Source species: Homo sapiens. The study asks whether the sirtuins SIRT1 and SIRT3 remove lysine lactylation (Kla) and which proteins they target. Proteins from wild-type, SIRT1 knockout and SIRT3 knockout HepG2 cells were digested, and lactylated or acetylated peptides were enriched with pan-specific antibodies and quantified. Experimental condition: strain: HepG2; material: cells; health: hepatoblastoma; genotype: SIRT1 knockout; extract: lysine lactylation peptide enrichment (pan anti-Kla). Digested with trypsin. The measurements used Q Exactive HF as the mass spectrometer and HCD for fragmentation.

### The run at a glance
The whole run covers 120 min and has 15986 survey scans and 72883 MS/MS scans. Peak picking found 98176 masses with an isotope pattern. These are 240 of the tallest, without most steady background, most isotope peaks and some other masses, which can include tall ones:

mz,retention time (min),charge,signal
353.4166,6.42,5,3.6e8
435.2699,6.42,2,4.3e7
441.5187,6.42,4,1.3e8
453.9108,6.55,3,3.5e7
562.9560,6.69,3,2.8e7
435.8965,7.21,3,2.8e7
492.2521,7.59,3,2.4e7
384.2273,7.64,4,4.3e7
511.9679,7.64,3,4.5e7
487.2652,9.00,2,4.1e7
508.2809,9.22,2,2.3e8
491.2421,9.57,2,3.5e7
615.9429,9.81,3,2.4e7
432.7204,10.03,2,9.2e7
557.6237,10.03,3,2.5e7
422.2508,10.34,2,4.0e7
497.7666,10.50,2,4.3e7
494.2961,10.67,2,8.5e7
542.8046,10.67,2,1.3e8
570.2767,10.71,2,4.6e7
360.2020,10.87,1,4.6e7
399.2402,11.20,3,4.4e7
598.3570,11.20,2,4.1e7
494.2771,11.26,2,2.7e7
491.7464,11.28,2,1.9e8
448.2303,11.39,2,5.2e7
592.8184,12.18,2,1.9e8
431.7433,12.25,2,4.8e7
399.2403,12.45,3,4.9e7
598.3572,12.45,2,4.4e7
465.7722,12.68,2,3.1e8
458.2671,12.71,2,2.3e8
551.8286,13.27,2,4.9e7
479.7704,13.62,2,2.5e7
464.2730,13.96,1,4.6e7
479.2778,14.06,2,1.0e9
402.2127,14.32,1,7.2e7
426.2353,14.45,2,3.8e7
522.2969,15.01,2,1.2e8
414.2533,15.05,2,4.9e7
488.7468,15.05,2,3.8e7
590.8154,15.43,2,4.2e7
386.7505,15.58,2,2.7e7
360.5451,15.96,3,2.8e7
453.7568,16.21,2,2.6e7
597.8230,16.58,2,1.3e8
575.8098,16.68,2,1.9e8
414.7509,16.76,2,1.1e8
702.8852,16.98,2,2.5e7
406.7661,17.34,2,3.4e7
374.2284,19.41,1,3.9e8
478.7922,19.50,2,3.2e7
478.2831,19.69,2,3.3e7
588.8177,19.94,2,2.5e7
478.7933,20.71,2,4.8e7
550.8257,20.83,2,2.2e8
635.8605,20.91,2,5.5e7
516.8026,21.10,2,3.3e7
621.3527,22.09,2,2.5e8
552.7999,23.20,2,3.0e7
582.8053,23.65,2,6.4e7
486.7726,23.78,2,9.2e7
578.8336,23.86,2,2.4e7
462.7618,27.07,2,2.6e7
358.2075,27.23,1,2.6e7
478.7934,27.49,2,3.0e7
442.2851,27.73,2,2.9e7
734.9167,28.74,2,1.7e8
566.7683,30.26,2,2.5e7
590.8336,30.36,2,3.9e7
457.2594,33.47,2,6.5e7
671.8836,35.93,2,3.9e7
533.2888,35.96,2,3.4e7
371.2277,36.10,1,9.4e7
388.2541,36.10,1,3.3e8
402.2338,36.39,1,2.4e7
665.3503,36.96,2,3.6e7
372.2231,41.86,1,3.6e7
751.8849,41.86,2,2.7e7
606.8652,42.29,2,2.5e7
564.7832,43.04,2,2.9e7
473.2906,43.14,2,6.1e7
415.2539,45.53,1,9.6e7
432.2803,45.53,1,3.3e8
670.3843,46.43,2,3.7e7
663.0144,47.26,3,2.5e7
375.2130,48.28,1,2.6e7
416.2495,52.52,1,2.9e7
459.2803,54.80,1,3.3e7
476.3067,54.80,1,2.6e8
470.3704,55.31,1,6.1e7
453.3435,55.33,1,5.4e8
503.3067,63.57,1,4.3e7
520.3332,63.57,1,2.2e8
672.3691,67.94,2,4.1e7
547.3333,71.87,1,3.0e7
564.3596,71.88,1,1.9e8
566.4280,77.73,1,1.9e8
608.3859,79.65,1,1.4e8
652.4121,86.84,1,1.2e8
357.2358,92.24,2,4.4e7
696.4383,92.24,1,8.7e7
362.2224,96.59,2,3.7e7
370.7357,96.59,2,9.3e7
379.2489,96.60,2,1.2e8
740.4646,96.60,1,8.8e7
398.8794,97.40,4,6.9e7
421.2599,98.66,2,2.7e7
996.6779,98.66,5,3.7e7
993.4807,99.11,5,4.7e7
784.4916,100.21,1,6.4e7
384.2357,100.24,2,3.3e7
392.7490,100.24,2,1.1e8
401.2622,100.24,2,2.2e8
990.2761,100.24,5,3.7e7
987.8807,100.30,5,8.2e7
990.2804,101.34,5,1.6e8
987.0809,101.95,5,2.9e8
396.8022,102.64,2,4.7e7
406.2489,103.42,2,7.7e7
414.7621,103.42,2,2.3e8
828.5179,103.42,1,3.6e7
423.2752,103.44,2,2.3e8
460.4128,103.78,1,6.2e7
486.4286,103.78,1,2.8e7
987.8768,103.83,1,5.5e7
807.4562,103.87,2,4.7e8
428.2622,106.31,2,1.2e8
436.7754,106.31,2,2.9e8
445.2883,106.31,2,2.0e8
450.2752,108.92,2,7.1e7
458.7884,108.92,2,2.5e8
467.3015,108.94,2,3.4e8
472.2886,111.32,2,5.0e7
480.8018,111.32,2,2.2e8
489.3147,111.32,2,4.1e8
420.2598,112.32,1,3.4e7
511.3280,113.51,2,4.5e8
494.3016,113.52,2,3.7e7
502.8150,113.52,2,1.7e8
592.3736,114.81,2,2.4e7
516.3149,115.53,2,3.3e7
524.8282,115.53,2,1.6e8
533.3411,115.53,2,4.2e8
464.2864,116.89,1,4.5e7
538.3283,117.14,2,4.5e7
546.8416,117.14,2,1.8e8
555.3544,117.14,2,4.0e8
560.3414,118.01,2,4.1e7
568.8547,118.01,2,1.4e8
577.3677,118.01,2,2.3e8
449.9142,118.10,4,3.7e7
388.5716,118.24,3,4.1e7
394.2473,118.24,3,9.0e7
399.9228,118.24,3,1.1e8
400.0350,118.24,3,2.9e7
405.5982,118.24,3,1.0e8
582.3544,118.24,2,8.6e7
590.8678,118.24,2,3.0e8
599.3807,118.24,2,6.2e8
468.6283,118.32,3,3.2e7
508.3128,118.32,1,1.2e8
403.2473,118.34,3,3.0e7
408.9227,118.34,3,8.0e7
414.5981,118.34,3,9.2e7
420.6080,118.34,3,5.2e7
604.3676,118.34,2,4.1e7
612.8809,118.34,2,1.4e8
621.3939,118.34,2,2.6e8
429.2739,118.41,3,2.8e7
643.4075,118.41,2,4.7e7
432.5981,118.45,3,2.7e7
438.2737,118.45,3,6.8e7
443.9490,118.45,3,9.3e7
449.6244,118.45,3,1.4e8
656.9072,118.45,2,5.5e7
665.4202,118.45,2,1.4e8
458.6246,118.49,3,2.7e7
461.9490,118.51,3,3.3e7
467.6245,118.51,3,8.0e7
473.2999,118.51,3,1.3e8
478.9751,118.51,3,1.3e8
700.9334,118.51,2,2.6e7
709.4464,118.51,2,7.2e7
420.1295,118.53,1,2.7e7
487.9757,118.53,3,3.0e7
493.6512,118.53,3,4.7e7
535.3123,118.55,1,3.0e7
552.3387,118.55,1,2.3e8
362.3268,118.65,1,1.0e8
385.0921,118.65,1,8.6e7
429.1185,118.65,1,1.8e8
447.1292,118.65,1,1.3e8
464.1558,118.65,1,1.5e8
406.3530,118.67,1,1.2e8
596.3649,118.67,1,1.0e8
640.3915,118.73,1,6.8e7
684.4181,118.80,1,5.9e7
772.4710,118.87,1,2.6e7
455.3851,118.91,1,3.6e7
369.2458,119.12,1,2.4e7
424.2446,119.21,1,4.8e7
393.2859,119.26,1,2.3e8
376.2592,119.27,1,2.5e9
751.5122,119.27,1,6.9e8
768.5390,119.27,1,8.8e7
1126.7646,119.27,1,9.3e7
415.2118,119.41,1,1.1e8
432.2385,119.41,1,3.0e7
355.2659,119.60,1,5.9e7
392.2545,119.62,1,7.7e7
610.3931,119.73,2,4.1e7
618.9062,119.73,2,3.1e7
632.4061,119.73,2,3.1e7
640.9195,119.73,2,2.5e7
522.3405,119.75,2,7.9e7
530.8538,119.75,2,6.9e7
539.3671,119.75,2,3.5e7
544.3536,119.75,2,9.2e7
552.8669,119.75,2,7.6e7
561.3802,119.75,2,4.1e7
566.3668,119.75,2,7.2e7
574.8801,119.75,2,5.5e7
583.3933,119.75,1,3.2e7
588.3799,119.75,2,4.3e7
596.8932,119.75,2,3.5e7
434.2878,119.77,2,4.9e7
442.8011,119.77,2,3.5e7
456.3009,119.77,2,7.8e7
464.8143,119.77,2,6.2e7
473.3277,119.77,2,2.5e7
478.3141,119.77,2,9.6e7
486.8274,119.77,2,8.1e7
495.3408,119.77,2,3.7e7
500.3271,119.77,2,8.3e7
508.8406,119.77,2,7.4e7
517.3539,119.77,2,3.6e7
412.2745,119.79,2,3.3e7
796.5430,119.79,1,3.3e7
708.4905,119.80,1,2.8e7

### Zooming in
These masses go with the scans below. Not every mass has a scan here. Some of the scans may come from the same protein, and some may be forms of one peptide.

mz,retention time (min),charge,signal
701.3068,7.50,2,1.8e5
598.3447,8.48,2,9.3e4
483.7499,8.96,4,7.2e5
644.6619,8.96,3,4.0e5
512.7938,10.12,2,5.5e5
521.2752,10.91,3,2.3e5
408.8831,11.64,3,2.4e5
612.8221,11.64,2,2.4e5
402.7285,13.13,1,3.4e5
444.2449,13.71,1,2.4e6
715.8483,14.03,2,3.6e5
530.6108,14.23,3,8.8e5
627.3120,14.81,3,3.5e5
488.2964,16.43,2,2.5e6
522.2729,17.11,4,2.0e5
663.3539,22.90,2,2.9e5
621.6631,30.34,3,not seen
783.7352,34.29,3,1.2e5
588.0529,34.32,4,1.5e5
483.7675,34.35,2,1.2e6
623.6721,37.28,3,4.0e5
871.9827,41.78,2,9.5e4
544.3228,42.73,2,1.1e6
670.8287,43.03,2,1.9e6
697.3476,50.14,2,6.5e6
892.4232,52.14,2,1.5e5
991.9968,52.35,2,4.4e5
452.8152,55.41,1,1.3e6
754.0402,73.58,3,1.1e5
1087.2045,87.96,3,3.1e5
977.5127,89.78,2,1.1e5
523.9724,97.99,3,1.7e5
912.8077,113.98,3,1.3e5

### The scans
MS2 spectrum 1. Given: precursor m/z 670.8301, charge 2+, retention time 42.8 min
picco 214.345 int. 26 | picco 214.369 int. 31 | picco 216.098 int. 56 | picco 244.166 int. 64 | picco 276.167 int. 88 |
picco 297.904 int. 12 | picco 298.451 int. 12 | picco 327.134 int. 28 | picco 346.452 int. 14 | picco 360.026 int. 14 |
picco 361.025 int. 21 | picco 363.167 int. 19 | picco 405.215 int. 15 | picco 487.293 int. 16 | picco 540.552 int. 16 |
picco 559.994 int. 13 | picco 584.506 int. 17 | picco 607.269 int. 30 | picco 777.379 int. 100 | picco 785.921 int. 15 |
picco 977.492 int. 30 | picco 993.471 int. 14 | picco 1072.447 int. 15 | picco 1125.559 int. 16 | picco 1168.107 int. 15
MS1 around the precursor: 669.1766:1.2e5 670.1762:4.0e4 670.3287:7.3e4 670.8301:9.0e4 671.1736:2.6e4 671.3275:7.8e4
Assignments: 276.167 y2 +TR | 607.269 y5 +SED | 777.379 y7 +GL | 977.492 y8 +K(lac) | 216.098 b2 +TN | 363.167 b3 +F | 405.215 int. FK(lac)G
Peptide matches: {"TNFK(lac)GLSEDTR isolated at M+1": "very likely, 90%"}
From: PHD finger protein 6 (PHF6, Q8IWS0)

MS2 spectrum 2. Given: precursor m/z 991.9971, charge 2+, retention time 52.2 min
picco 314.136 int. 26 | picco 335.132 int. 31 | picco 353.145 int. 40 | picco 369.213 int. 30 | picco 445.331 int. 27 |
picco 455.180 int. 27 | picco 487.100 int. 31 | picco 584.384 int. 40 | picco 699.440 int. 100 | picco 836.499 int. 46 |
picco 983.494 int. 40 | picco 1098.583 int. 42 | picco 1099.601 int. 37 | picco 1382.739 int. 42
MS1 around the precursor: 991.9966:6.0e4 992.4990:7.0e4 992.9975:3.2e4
Assignments: 699.440 y6 | 836.499 y7 +H | 1098.583 y9 +FD | 1382.739 y13 | 353.145 b4-H2O | 983.494 p-NH3++ | 314.136 int. PSE | 369.213 int. PAK(lac)
Peptide matches: {"GPSEETGGAVFDHPAK(lac)IAK": "long shot, 35%", "something else": "likely, 65%"}
From: Cyclin-T1 (CCNT1, O60563), if the peptide is right

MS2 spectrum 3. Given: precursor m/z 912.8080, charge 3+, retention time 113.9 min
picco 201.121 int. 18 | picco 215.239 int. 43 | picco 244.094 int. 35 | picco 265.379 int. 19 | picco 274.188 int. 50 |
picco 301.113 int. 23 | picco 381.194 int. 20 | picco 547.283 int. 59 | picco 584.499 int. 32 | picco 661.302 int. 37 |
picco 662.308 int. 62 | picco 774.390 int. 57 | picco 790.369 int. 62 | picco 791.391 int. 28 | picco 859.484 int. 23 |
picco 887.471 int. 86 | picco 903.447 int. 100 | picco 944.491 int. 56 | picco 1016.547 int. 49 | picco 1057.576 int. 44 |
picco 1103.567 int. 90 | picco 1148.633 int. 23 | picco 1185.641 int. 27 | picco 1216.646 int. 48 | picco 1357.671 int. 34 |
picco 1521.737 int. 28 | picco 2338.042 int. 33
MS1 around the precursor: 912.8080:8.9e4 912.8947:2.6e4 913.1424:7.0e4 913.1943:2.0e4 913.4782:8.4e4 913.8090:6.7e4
Assignments: 274.188 y2 +VR | 547.283 y5 +SGE | 662.308 y6 +D | 790.369 y7 +Q | 903.447 y8 +L | 1016.547 y9 +L | 1103.567 y10 +S | 1216.646 y11 +L | 661.302 b5 | 774.390 b6 +L | 887.471 b7 +I | 944.491 b8 +G | 1057.576 b9 +I | 1185.641 b10 +Q | 1357.671 b12 +DG | 201.121 int. LS | 244.094 int. QD | 301.113 int. QDG
Peptide matches: {"RNDFQLIGIQDGYLSLLQDSGEVR": "near certain, 99%"}
From: Eukaryotic translation initiation factor 5A-1 (EIF5A, P63241)

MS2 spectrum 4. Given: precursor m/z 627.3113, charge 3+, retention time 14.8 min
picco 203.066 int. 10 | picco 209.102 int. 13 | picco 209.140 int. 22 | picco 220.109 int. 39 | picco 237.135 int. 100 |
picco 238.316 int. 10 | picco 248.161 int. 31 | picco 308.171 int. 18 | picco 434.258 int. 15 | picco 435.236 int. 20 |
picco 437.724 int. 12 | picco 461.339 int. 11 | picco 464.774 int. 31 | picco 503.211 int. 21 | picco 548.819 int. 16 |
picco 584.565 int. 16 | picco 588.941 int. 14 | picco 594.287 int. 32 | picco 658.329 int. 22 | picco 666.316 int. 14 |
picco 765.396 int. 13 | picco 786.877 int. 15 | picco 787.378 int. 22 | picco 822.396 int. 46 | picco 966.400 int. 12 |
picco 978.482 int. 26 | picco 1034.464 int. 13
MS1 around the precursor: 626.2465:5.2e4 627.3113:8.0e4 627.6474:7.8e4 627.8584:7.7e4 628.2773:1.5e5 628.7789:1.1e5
Assignments: 248.161 y2 +TK | 434.258 y4 +SV | 978.482 y9 | 658.329 y11++ +K(lac)H | 786.877 y14++ +AAD | 822.396 y15++ +A | 594.287 y16+++ +H | 237.135 b2 +VH | 308.171 b3 +A | 765.396 b7 | 666.316 b12++ | 209.140 a2 | 203.066 int. DS | 209.102 int. HA | 787.378 y14++ iso1
Peptide matches: {"VHAAADK(lac)HNSVEDSVTK": "likely, 70%", "something else": "long shot, 30%"}
From: Cyclin-T1 (CCNT1, O60563), if the peptide is right

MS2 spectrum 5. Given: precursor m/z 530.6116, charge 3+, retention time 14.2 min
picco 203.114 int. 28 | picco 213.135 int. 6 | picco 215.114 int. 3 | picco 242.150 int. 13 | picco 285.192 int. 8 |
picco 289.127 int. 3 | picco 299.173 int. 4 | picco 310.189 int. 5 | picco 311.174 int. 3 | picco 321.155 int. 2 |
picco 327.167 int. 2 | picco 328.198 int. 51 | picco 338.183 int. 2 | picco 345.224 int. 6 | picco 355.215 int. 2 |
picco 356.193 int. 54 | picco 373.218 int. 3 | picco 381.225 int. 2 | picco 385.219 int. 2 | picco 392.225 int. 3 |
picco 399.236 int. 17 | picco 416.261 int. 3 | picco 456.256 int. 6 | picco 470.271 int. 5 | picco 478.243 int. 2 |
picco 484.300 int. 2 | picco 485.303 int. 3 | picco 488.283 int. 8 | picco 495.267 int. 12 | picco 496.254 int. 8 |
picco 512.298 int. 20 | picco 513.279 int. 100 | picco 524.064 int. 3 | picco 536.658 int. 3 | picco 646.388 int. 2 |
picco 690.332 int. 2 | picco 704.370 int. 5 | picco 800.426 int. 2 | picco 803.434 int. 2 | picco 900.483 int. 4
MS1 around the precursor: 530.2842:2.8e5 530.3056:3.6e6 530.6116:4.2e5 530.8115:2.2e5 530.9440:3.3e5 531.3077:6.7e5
Assignments: 704.370 y6 | 803.434 y7 +V | 900.483 y8 +P | 289.127 b5++ | 690.332 b6 +L
Peptide matches: {"HSHSQLPVGTGNK(lac)R": "toss-up, 40%", "something else": "toss-up, 60%"}
From: Cyclin-T1 (CCNT1, O60563), if the peptide is right

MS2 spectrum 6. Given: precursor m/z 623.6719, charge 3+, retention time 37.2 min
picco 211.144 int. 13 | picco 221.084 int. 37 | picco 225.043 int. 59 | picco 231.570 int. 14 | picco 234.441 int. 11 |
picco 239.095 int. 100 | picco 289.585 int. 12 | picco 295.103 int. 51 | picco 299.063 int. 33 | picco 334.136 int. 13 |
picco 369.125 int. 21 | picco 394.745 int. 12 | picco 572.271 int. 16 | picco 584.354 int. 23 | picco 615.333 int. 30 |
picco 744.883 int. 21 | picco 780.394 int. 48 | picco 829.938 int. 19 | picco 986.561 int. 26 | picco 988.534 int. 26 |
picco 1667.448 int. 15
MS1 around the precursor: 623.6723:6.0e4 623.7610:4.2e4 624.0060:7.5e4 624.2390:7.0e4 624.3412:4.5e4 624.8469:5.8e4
Assignments: 615.333 y5 | 988.534 y9 | 744.883 y14++ | 780.394 y15++ +A | 829.938 y16++ +V | 211.144 b2 +IP
Peptide matches: {"IPVAGGDK(lac)AASSKPEEIK": "long shot, 35%", "something else": "likely, 65%"}
From: Cyclin-T1 (CCNT1, O60563), if the peptide is right

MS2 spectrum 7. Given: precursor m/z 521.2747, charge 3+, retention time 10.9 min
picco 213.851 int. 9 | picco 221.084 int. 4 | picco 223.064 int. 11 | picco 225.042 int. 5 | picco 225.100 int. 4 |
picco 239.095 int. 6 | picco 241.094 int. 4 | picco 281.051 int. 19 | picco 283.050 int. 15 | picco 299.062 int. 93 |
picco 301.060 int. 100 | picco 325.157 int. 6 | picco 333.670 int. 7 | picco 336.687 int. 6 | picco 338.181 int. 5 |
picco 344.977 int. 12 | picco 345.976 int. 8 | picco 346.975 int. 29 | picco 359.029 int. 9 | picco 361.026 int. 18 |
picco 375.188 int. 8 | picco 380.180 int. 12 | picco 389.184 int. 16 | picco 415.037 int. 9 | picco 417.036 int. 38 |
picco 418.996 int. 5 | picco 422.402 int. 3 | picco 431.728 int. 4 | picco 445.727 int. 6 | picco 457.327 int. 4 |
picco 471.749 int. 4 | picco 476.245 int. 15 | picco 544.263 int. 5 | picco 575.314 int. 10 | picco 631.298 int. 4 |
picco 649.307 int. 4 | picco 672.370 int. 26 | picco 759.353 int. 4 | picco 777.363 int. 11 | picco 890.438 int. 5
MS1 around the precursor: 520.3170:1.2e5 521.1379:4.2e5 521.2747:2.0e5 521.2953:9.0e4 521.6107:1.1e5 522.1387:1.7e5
Assignments: 476.245 y5 | 575.314 y6 +V | 672.370 y7 +P | 336.687 y7++ | 338.181 b2 +K(lac)H | 649.307 b5 +SHS | 325.157 b5++ | 777.363 b6 +Q | 389.184 b6++ | 890.438 b7 +L | 445.727 b7++ | 544.263 b4-H2O | 631.298 b5-H2O | 759.353 b6-H2O | 380.180 b6-H2O++
Peptide matches: {"K(lac)HSHSQLPVGTGNK": "toss-up, 40%", "something else": "toss-up, 60%"}
From: Cyclin-T1 (CCNT1, O60563), if the peptide is right

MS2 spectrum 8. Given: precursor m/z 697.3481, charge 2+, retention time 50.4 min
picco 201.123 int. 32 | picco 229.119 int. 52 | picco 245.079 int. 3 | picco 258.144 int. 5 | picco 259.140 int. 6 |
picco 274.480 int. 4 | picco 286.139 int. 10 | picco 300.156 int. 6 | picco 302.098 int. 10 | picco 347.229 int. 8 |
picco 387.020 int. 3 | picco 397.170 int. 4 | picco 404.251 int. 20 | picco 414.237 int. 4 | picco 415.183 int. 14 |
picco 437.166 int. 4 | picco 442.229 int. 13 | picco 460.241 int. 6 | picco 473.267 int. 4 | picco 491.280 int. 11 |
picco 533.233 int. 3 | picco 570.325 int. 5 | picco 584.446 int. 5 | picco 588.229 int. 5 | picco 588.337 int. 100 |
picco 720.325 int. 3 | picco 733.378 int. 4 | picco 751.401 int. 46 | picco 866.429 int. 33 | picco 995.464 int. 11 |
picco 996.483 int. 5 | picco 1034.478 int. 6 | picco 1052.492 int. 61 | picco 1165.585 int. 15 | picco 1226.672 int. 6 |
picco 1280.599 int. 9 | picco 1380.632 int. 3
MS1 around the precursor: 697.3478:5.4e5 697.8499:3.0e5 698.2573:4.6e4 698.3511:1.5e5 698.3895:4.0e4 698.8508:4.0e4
Assignments: 347.229 y2 +K(lac)K | 404.251 y3 +G | 491.280 y4 +S | 588.337 y5 +P | 751.401 y6 +Y | 866.429 y7 +D | 995.464 y8 +E | 1052.492 y9 +G | 1165.585 y10 +L | 1280.599 y11 +D | 229.119 b2 +LD | 473.267 y4-H2O | 570.325 y5-H2O | 1034.478 y9-H2O | 201.123 a2 | 245.079 int. ED | 258.144 int. GK(lac) | 286.139 int. DLG | 300.156 int. LGE | 302.098 int. GED | 415.183 int. DLGE | 442.229 int. PSGK(lac)
Peptide matches: {"LDLGEDYPSGK(lac)K": "likely, 75%", "something else": "long shot, 25%"}
From: ATP-dependent RNA helicase DHX15 (DHX15, O43143), if the peptide is right

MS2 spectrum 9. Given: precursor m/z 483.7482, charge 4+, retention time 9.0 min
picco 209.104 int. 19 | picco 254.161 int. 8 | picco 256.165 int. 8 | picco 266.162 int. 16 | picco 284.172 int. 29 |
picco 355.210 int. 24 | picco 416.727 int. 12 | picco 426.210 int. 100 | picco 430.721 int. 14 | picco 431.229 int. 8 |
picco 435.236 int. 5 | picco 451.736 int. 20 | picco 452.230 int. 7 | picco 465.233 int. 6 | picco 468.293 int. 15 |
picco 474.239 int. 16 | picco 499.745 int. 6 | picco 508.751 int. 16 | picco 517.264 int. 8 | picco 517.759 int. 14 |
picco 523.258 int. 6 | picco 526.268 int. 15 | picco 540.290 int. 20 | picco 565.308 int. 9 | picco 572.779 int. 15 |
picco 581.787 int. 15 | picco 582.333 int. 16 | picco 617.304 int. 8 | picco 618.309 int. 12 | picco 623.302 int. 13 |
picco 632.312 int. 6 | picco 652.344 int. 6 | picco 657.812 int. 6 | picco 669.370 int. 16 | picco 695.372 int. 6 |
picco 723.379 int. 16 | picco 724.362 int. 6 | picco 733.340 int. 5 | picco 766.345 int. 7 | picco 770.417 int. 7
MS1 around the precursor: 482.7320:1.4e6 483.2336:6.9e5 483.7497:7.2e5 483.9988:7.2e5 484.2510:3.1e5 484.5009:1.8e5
Assignments: 284.172 y2 +HK | 355.210 y3 +A | 468.293 y4 +L | 582.333 y5 +N | 669.370 y6 +S | 770.417 y7 +T | 254.161 b2 +RP | 426.210 b4 +GD | 523.258 b5 +P | 723.379 b6 +K(lac) | 430.721 b7++ +H | 474.239 b8++ +S | 517.759 b9++ +S | 581.787 b10++ +Q | 632.312 b11++ +T | 266.162 y2-H2O | 565.308 y5-NH3 | 652.344 y6-NH3 | 465.233 b8-H2O++ | 508.751 b9-H2O++ | 572.779 b10-H2O++ | 623.302 b11-H2O++ | 209.104 int. AH | 435.236 int. PK(lac)H
Peptide matches: {"RPGDPK(lac)HSSQTSNLAHK": "likely, 75%", "something else": "long shot, 25%"}
From: Cyclin-T1 (CCNT1, O60563), if the peptide is right

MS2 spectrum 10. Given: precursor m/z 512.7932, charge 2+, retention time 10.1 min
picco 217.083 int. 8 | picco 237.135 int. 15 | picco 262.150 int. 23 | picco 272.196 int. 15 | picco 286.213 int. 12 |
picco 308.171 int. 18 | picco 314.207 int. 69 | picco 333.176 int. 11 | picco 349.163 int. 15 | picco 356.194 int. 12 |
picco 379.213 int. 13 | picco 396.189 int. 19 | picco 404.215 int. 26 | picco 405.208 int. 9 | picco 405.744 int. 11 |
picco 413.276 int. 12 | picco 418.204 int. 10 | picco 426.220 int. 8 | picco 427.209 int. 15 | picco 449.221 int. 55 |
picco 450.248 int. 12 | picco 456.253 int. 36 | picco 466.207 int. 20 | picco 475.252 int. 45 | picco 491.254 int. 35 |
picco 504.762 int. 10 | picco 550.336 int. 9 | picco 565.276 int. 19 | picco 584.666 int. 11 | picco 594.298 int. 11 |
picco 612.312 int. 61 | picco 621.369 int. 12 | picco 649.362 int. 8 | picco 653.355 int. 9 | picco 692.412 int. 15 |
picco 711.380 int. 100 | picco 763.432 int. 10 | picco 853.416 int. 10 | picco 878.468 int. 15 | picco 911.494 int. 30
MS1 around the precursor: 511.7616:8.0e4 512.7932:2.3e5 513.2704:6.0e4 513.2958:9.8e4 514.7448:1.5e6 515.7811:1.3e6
Assignments: 333.176 y3 +ADK | 404.215 y4 +A | 475.252 y5 +A | 612.312 y6 +H | 711.380 y7 +V | 356.194 y7++ | 911.494 y8 +K(lac) | 456.253 y8++ | 314.207 b2 +IK(lac) | 413.276 b3 +V | 550.336 b4 +H | 621.369 b5 +A | 692.412 b6 +A | 878.468 b8 +AD | 594.298 y6-H2O | 286.213 a2 | 237.135 int. VH | 308.171 int. VHA | 379.213 int. VHAA
Peptide matches: {"IK(lac)VHAAADK": "likely, 75%", "something else": "long shot, 25%"}
From: Cyclin-T1 (CCNT1, O60563), if the peptide is right

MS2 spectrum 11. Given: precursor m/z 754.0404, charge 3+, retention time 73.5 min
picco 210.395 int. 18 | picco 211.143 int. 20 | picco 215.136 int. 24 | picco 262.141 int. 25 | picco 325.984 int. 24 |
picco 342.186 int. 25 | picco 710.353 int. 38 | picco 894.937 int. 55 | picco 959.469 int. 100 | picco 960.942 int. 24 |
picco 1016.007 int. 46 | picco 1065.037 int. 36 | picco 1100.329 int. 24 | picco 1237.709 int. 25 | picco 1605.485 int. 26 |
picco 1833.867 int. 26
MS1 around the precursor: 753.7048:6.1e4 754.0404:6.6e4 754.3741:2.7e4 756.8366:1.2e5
Assignments: 262.141 y2 +DK | 894.937 y15++ | 959.469 y16++ +E | 1016.007 y17++ +I | 342.186 b3 +MPI | 211.143 int. PI
Peptide matches: {"MPIEGSENPERPFLEK(lac)ADK isolated at M+1": "toss-up, 40%", "something else": "toss-up, 60%"}
From: Cyclin-T1 (CCNT1, O60563), if the peptide is right

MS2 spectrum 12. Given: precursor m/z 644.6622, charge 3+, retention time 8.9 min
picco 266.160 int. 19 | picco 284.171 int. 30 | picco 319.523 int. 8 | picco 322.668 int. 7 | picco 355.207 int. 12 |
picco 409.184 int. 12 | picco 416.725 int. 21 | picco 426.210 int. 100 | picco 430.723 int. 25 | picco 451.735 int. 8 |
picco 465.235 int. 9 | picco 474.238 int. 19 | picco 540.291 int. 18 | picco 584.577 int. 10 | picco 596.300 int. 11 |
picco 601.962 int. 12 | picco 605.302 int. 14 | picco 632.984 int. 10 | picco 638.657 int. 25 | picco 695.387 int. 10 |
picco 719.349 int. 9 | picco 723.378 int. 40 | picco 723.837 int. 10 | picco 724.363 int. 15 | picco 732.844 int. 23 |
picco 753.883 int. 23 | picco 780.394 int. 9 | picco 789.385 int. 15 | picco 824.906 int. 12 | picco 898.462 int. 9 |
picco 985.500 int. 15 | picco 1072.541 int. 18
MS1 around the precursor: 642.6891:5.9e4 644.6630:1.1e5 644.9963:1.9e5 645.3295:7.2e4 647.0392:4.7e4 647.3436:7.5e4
Assignments: 284.171 y2 +HK | 355.207 y3 +A | 898.462 y8 | 985.500 y9 +S | 1072.541 y10 +S | 605.302 y11++ +H | 753.883 y13++ +PK(lac) | 426.210 b4 | 723.378 b6 +PK(lac) | 430.723 b7++ +H | 474.238 b8++ +S | 732.844 b13++ | 789.385 b14++ +L | 824.906 b15++ +A | 266.160 y2-H2O | 596.300 y11-H2O++ | 409.184 b4-NH3 | 465.235 b8-H2O++ | 723.837 b13-H2O++ | 695.387 a6 | 638.657 p-H2O+++
Peptide matches: {"RPGDPK(lac)HSSQTSNLAHK": "likely, 75%", "something else": "long shot, 25%"}
From: Cyclin-T1 (CCNT1, O60563), if the peptide is right

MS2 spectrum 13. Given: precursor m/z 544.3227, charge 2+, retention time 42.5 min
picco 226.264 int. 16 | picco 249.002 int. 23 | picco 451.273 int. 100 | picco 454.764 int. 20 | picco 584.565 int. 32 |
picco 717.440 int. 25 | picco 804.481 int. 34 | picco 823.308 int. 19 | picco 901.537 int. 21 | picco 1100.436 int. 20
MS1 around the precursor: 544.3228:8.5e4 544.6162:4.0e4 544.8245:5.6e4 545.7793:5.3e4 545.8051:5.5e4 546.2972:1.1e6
Assignments: 717.440 y6 | 804.481 y7 +S | 901.537 y8 +P | 451.273 y8++
Peptide matches: {"SVPSAK(lac)VSLK": "long shot, 30%", "SVPSAKVSLK(lac)": "long shot, 5%", "something else": "likely, 65%"}
From: Cyclin-T1 (CCNT1, O60563), if the peptide is right

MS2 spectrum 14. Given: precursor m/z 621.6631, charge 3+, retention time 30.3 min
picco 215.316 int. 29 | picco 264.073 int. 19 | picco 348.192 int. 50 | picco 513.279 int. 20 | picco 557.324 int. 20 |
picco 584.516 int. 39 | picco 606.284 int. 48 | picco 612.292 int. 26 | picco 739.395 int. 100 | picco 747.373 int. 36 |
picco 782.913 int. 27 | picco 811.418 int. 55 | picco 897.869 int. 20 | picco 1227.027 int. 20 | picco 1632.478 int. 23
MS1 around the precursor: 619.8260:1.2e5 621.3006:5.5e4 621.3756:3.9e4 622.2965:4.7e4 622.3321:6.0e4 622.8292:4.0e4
Assignments: 513.279 y5 | 739.395 y13++ | 782.913 y14++ +S | 811.418 y15++ +G | 612.292 b7
Peptide matches: {"AGLGSPERPPK(lac)TSPGSPR": "long shot, 25%", "something else": "likely, 75%"}
From: Coiled-coil domain-containing protein 86 (CCDC86, Q9H6F5), if the peptide is right

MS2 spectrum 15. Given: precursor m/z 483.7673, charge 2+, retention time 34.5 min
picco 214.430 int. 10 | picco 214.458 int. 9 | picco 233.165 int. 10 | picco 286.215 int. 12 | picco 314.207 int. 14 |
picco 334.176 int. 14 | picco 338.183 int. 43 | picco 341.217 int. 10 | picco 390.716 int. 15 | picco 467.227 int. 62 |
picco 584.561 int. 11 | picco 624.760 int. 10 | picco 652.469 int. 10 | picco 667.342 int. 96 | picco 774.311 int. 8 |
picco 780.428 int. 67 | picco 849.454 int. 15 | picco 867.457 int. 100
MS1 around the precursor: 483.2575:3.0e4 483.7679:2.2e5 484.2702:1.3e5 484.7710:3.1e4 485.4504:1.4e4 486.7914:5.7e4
Assignments: 338.183 y2 +YR | 467.227 y3 +E | 667.342 y4 +K(lac) | 334.176 y4++ | 780.428 y5 +L | 390.716 y5++ | 867.457 y6 +S | 849.454 y6-H2O | 286.215 int. LK(lac)-CO | 314.207 int. LK(lac)
Peptide matches: {"VSLK(lac)EYR": "likely, 75%", "something else": "long shot, 25%"}
From: Cyclin-T1 (CCNT1, O60563), if the peptide is right

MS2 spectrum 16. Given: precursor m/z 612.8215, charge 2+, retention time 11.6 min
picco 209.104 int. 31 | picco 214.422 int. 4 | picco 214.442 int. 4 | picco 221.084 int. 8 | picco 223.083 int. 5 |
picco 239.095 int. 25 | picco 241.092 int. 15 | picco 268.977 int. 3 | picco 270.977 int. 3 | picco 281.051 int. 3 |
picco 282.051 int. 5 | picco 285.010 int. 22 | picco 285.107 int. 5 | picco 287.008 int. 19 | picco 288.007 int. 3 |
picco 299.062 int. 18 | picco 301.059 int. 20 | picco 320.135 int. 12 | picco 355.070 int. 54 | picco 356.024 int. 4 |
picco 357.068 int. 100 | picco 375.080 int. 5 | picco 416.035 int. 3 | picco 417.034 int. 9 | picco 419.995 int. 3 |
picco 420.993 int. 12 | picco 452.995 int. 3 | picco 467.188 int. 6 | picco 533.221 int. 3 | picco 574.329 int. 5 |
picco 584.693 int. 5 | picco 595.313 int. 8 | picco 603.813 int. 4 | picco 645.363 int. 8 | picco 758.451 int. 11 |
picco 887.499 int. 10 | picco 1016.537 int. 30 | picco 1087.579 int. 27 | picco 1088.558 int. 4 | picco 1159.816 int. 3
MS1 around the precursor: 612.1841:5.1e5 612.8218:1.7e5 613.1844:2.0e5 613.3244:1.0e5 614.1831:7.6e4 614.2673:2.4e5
Assignments: 574.329 y4 | 645.363 y5 +A | 758.451 y6 +L | 887.499 y7 +E | 1016.537 y8 +E | 1087.579 y9 +A | 209.104 b2 +HA | 467.188 b4 +EE | 320.135 b3-H2O | 603.813 p-H2O++
Peptide matches: {"HAEELAAQK(lac)R": "likely, 70%", "something else": "long shot, 30%"}
From: Cyclin-T1 (CCNT1, O60563), if the peptide is right

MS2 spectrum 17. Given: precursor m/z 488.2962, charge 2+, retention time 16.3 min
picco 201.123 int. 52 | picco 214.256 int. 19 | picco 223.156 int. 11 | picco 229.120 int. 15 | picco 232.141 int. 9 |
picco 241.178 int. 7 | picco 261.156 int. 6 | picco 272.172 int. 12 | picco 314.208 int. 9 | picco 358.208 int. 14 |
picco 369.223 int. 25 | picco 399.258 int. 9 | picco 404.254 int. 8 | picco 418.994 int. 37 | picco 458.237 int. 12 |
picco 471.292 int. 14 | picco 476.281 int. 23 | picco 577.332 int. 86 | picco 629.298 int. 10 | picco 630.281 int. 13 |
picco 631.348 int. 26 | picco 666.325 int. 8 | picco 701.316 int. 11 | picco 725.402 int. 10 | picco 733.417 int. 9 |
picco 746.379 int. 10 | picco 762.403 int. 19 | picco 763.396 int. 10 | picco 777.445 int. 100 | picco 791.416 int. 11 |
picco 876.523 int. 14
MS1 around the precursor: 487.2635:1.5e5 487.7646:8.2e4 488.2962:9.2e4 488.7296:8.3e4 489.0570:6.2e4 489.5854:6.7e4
Assignments: 476.281 y4 | 577.332 y5 +T | 777.445 y6 +K(lac) | 876.523 y7 +V | 399.258 b3 +VVK(lac)
Peptide matches: {"VVK(lac)TVTTR": "very likely, 90%"}
From: Catenin delta-1 (CTNND1, O60716)

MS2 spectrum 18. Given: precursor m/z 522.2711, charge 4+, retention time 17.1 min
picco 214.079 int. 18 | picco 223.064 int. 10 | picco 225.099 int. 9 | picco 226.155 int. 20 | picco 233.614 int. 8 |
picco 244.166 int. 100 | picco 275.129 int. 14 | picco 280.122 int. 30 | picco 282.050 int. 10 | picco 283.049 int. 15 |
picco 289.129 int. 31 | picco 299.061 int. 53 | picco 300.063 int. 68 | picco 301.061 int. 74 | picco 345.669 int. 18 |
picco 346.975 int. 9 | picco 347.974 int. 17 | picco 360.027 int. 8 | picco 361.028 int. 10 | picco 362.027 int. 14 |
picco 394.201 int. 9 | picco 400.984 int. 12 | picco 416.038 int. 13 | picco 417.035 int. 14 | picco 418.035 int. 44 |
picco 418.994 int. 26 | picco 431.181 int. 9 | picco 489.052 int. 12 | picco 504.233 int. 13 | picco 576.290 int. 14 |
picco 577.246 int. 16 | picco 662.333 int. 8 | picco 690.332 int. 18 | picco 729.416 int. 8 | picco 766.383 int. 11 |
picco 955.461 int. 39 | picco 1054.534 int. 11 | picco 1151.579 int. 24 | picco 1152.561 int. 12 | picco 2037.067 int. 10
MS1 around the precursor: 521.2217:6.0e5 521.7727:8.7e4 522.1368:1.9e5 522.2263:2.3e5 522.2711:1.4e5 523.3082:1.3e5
Assignments: 244.166 y2 +PK | 225.099 b2 +HS | 577.246 b5 +HSQ | 289.129 b5++ | 690.332 b6 +L | 345.669 b6++ | 394.201 b7++ +P | 576.290 b16+++ | 226.155 y2-H2O | 431.181 b4-H2O | 280.122 b5-H2O++ | 662.333 a6
Peptide matches: {"HSHSQLPVGTGN(deam)K(lac)RPGDPK isolated at M+1": "long shot, 20%", "HSHSQLPVGTGNK(lac)RPGDPK isolated at M+2": "long shot, 20%", "something else": "toss-up, 60%"}
From: Cyclin-T1 (CCNT1, O60563), if the peptide is right

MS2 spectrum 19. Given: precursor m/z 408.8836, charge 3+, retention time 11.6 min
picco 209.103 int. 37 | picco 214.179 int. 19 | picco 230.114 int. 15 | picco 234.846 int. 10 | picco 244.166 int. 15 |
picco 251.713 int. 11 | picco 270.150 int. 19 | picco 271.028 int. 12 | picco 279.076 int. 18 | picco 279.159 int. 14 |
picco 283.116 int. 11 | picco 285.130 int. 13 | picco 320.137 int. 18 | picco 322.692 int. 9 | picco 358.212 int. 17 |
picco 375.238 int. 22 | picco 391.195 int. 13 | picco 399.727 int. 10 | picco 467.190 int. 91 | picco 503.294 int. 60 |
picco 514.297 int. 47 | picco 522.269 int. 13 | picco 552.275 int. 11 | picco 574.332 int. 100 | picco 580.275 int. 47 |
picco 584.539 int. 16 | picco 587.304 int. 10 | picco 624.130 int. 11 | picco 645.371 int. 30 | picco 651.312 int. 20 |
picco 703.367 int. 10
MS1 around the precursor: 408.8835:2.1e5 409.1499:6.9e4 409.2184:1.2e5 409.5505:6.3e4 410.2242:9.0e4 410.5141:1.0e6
Assignments: 375.238 y2 +K(lac)R | 503.294 y3 +Q | 574.332 y4 +A | 645.371 y5 +A | 209.103 b2 +HA | 467.190 b4 +EE | 580.275 b5 +L | 651.312 b6 +A | 358.212 y2-NH3 | 279.159 y4-NH3++ | 320.137 b3-H2O
Peptide matches: {"HAEELAAQK(lac)R": "likely, 75%", "something else": "long shot, 25%"}
From: Cyclin-T1 (CCNT1, O60563), if the peptide is right

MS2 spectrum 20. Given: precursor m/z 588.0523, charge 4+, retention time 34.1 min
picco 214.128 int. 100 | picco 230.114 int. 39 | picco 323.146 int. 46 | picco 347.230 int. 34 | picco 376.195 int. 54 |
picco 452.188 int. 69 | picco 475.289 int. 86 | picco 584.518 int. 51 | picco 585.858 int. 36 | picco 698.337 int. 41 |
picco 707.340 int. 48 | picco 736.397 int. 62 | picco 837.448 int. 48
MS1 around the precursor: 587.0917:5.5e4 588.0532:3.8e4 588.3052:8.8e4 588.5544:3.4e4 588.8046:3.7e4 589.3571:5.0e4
Assignments: 347.230 y2 +K(lac)K | 475.289 y4 +GA | 736.397 y7 +GGF | 837.448 y8 +T | 323.146 b3 +GQH | 452.188 b4 +E | 376.195 b11+++ | 707.340 b14++ +GET | 698.337 b14-H2O++
Peptide matches: {"GQHEPSKPPPAGETVTGGFGAK(lac)K": "toss-up, 40%", "something else": "toss-up, 60%"}
From: Coiled-coil domain-containing protein 86 (CCDC86, Q9H6F5), if the peptide is right

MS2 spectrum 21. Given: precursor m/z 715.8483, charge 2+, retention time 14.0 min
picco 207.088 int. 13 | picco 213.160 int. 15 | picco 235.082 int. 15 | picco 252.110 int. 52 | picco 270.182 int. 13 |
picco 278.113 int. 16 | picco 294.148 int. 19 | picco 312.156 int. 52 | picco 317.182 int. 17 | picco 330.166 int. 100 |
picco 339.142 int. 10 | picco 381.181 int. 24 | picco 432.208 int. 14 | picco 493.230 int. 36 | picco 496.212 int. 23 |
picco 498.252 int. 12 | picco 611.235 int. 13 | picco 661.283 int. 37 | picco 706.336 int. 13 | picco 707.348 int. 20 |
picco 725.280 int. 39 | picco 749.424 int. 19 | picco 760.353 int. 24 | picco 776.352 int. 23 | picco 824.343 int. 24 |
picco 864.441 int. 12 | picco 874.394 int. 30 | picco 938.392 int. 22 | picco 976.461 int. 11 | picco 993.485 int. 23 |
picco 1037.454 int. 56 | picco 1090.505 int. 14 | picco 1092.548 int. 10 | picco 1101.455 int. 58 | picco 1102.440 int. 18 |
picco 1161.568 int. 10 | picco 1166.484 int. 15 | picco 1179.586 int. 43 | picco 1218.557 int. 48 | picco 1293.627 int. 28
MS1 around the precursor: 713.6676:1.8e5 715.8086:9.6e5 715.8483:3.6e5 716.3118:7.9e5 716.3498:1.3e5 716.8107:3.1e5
Assignments: 749.424 y6 | 864.441 y7 +D | 993.485 y8 +E | 1092.548 y9 +V | 1179.586 y10 +S | 1293.627 y11 +N | 252.110 b2 +HN | 339.142 b3 +S | 976.461 y8-NH3 | 1161.568 y10-H2O | 235.082 b2-NH3
Peptide matches: {"HNSVEDSVTK(lac)SR": "likely, 75%", "something else": "long shot, 25%"}
From: Cyclin-T1 (CCNT1, O60563), if the peptide is right

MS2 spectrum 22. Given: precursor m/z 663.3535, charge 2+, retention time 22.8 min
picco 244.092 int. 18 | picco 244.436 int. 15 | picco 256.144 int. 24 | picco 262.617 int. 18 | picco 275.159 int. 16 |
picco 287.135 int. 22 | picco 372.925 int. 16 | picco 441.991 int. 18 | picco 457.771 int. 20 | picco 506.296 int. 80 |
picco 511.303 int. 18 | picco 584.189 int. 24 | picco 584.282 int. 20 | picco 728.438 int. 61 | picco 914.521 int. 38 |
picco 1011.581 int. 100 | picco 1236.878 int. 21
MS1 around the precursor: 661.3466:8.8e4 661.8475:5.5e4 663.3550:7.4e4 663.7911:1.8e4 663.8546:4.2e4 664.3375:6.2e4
Assignments: 728.438 y6 | 914.521 y7 +W | 457.771 y7++ | 1011.581 y8 +P | 506.296 y8++
Peptide matches: {"AGGEPWGAK(lac)KPR": "long shot, 20%", "AGGEPWGAKK(lac)PR": "long shot, 20%", "something else": "toss-up, 60%"}
From: Cell cycle and apoptosis regulator protein 2 (CCAR2, Q8N163), if the peptide is right

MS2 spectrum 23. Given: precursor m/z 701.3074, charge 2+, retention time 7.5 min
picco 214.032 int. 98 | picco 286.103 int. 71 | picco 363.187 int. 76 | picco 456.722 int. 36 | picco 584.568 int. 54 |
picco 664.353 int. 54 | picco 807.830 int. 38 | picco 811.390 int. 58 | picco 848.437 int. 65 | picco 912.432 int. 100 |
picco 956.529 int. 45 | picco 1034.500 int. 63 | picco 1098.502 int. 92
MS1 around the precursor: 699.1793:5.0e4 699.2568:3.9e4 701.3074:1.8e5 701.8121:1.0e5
Assignments: 363.187 y3 +TDK | 664.353 y5 +TK(lac) | 811.390 y6 +M(ox) | 912.432 y7 +T | 456.722 y7++ | 1098.502 y9 +GE | 848.437 y7-CH4SO | 1034.500 y9-CH4SO | 286.103 b3-H2O
Peptide matches: {"SSEGETM(ox)TK(lac)TDK": "toss-up, 40%", "something else": "toss-up, 60%"}
From: Zinc finger transcription factor Trps1 (TRPS1, Q9UHF7), if the peptide is right

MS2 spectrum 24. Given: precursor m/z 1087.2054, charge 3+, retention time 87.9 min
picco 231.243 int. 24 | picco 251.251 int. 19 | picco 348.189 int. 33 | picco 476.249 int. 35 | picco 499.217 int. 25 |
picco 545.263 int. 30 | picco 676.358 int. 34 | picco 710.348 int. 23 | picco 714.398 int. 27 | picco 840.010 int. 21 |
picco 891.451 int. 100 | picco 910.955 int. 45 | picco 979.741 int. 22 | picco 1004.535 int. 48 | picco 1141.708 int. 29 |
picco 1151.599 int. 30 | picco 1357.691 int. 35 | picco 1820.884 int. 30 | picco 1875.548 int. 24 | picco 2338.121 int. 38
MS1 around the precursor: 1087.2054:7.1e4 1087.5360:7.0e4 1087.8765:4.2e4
Assignments: 348.189 y3 +NSK | 476.249 y4 +Q | 676.358 y5 +K(lac) | 891.451 y7 +SQ | 1004.535 y8 +I | 1151.599 y9 +F | 1820.884 y16 | 910.955 y16++ | 1357.691 y25++ | 545.263 b5
Peptide matches: {"TSENLALTGVDHSLPQDGSNAFISQK(lac)QNSK isolated at M+1": "toss-up, 40%", "something else": "toss-up, 60%"}
From: Cyclin-T1 (CCNT1, O60563), if the peptide is right

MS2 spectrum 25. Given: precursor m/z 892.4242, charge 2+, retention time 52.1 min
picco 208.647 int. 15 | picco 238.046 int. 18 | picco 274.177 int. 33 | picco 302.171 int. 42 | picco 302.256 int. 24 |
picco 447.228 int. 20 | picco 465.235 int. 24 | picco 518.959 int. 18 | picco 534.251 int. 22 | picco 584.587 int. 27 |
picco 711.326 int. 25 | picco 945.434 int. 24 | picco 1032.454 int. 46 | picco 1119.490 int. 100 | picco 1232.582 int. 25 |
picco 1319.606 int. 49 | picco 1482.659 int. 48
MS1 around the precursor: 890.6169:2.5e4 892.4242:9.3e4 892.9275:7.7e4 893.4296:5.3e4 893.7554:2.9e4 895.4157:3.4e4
Assignments: 711.326 y7 | 945.434 y9 +SF | 1032.454 y10 +S | 1119.490 y11 +S | 1232.582 y12 +L | 1319.606 y13 +S | 1482.659 y14 +Y | 302.171 b2 +K(lac)T | 465.235 b3 +Y | 447.228 b3-H2O | 534.251 b4-H2O | 274.177 a2
Peptide matches: {"K(lac)TYSLSSSFSSSSSTR": "toss-up, 40%", "something else": "toss-up, 60%"}
From: Cyclin-T1 (CCNT1, O60563), if the peptide is right

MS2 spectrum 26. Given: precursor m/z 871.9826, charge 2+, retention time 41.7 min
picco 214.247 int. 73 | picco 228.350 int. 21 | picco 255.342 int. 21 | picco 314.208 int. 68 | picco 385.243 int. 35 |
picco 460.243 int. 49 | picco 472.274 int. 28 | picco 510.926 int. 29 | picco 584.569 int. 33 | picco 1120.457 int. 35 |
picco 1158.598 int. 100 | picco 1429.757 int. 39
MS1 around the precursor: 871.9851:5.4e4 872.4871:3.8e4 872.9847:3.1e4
Assignments: 460.243 y4 | 1158.598 y11 | 1429.757 y14 +ASL | 314.208 b2 +IK(lac) | 385.243 b3 +A | 472.274 b4 +S
Peptide matches: {"IK(lac)ASLPSSEVAKPSEK": "toss-up, 40%", "something else": "toss-up, 60%"}
From: Zinc finger transcription factor Trps1 (TRPS1, Q9UHF7), if the peptide is right

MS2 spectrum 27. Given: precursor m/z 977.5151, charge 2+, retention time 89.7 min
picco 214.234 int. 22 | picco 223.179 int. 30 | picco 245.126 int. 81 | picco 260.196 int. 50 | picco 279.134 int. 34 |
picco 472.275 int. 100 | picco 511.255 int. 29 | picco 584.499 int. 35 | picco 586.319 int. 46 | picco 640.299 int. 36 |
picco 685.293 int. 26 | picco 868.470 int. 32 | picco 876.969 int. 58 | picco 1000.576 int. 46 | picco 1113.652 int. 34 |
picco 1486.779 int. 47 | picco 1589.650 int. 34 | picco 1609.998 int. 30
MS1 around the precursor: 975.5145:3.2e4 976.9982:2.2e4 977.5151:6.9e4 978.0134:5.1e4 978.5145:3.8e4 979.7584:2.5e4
Assignments: 260.196 y2 +IK | 472.275 y4 +PD | 586.319 y5 +N | 1000.576 y8 +TK(lac)L | 1113.652 y9 +I | 876.969 y15++ | 868.470 y15-NH3++
Peptide matches: {"SNPGLNEEITK(lac)LNPDIK": "long shot, 35%", "something else": "likely, 65%"}
From: DNA repair and recombination protein RAD54B (RAD54B, Q9Y620), if the peptide is right

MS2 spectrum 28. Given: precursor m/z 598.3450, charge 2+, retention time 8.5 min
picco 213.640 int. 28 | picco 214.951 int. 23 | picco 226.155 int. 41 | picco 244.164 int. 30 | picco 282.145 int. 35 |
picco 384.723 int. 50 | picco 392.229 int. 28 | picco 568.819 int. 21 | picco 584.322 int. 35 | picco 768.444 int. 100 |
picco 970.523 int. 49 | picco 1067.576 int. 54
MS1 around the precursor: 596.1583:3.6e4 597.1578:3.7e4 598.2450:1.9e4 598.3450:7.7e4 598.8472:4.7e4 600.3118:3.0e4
Assignments: 768.444 y6 | 384.723 y6++ | 970.523 y8 +TT | 1067.576 y9 +P | 226.155 b2 +KP
Peptide matches: {"KPTTPPAQK(lac)R": "toss-up, 40%", "something else": "toss-up, 60%"}
From: Zinc finger protein 64 (ZFP64, Q9NTW7), if the peptide is right

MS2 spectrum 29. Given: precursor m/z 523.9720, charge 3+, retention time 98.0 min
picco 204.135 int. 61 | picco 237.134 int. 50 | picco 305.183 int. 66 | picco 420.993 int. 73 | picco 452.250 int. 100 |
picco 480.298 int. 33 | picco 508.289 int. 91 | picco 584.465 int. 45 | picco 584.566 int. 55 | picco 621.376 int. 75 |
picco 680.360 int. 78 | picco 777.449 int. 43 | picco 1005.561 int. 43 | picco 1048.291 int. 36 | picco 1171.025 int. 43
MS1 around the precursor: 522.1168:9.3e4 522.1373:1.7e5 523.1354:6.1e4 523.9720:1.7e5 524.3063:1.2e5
Assignments: 204.135 y2 +GK | 305.183 y3 +T | 452.250 y4 +F | 680.360 y6 +DI | 508.289 b4 | 621.376 b5 +L | 1005.561 b9 | 237.134 int. VH
Peptide matches: {"AK(lac)VHLVGIDIFTGK": "very likely, 90%"}
From: Eukaryotic translation initiation factor 5A-1 (EIF5A, P63241) (or a close relative)

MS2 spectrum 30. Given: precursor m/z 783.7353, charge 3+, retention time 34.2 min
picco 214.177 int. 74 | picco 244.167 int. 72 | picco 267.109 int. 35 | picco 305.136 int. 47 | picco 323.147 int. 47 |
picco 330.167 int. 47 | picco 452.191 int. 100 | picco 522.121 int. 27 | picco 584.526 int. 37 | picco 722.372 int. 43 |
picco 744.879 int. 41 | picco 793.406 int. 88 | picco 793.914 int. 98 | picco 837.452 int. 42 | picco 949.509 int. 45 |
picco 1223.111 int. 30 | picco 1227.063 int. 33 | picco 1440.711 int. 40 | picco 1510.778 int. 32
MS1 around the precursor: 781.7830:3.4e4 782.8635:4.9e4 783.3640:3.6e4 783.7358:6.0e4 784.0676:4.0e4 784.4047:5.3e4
Assignments: no assignments
Peptide matches: none found

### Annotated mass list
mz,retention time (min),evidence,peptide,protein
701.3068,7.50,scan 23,SSEGETM(ox)TK(lac)TDK (only a guess),"TRPS1, if the peptide is right"
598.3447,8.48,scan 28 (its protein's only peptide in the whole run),KPTTPPAQK(lac)R (only a guess),"ZFP64, if the peptide is right (rests on one peptide)"
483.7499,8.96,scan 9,RPGDPK(lac)HSSQTSNLAHK (uncertain),"CCNT1, if the peptide is right"
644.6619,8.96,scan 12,RPGDPK(lac)HSSQTSNLAHK (uncertain),"CCNT1, if the peptide is right"
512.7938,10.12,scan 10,IK(lac)VHAAADK (uncertain),"CCNT1, if the peptide is right"
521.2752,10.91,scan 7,K(lac)HSHSQLPVGTGNK (only a guess),"CCNT1, if the peptide is right"
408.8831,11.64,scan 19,HAEELAAQK(lac)R (uncertain),"CCNT1, if the peptide is right"
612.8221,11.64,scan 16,HAEELAAQK(lac)R (uncertain),"CCNT1, if the peptide is right"
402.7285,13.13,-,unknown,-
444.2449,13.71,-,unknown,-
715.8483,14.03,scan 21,HNSVEDSVTK(lac)SR (uncertain),"CCNT1, if the peptide is right"
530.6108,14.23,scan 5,HSHSQLPVGTGNK(lac)R (only a guess),"CCNT1, if the peptide is right"
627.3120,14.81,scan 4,VHAAADK(lac)HNSVEDSVTK (uncertain),"CCNT1, if the peptide is right"
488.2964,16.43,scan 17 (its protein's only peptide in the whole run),VVK(lac)TVTTR,CTNND1 (rests on one peptide)
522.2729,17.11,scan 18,HSHSQLPVGTGN(deam)K(lac)RPGDPK isolated at M+1 (only a guess),"CCNT1, if the peptide is right"
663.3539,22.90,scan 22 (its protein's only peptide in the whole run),AGGEPWGAK(lac)KPR (only a guess),"CCAR2, if the peptide is right (rests on one peptide)"
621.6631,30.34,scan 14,AGLGSPERPPK(lac)TSPGSPR (only a guess),"CCDC86, if the peptide is right"
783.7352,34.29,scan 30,unknown,-
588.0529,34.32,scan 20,GQHEPSKPPPAGETVTGGFGAK(lac)K (only a guess),"CCDC86, if the peptide is right"
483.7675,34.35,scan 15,VSLK(lac)EYR (uncertain),"CCNT1, if the peptide is right"
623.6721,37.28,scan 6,IPVAGGDK(lac)AASSKPEEIK (only a guess),"CCNT1, if the peptide is right"
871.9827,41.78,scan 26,IK(lac)ASLPSSEVAKPSEK (only a guess),"TRPS1, if the peptide is right"
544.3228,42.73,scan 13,SVPSAK(lac)VSLK (only a guess),"CCNT1, if the peptide is right"
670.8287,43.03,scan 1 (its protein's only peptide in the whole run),TNFK(lac)GLSEDTR isolated at M+1,PHF6 (rests on one peptide)
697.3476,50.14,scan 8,LDLGEDYPSGK(lac)K (uncertain),"DHX15, if the peptide is right"
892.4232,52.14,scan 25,K(lac)TYSLSSSFSSSSSTR (only a guess),"CCNT1, if the peptide is right"
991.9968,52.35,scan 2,GPSEETGGAVFDHPAK(lac)IAK (only a guess),"CCNT1, if the peptide is right"
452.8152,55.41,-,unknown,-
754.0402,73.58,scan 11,MPIEGSENPERPFLEK(lac)ADK isolated at M+1 (only a guess),"CCNT1, if the peptide is right"
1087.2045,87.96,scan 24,TSENLALTGVDHSLPQDGSNAFISQK(lac)QNSK isolated at M+1 (only a guess),"CCNT1, if the peptide is right"
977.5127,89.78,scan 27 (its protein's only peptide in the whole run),SNPGLNEEITK(lac)LNPDIK (only a guess),"RAD54B, if the peptide is right (rests on one peptide)"
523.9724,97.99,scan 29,AK(lac)VHLVGIDIFTGK,EIF5A (or a close relative)
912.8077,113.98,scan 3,RNDFQLIGIQDGYLSLLQDSGEVR,EIF5A

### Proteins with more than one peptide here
- Scans 3 and 29: 2 peptides of Eukaryotic translation initiation factor 5A-1 (EIF5A, P63241). These scans cover residues 54-67 and 86-109 of its 154 residues. 1 of the peptides could also come from a close relative.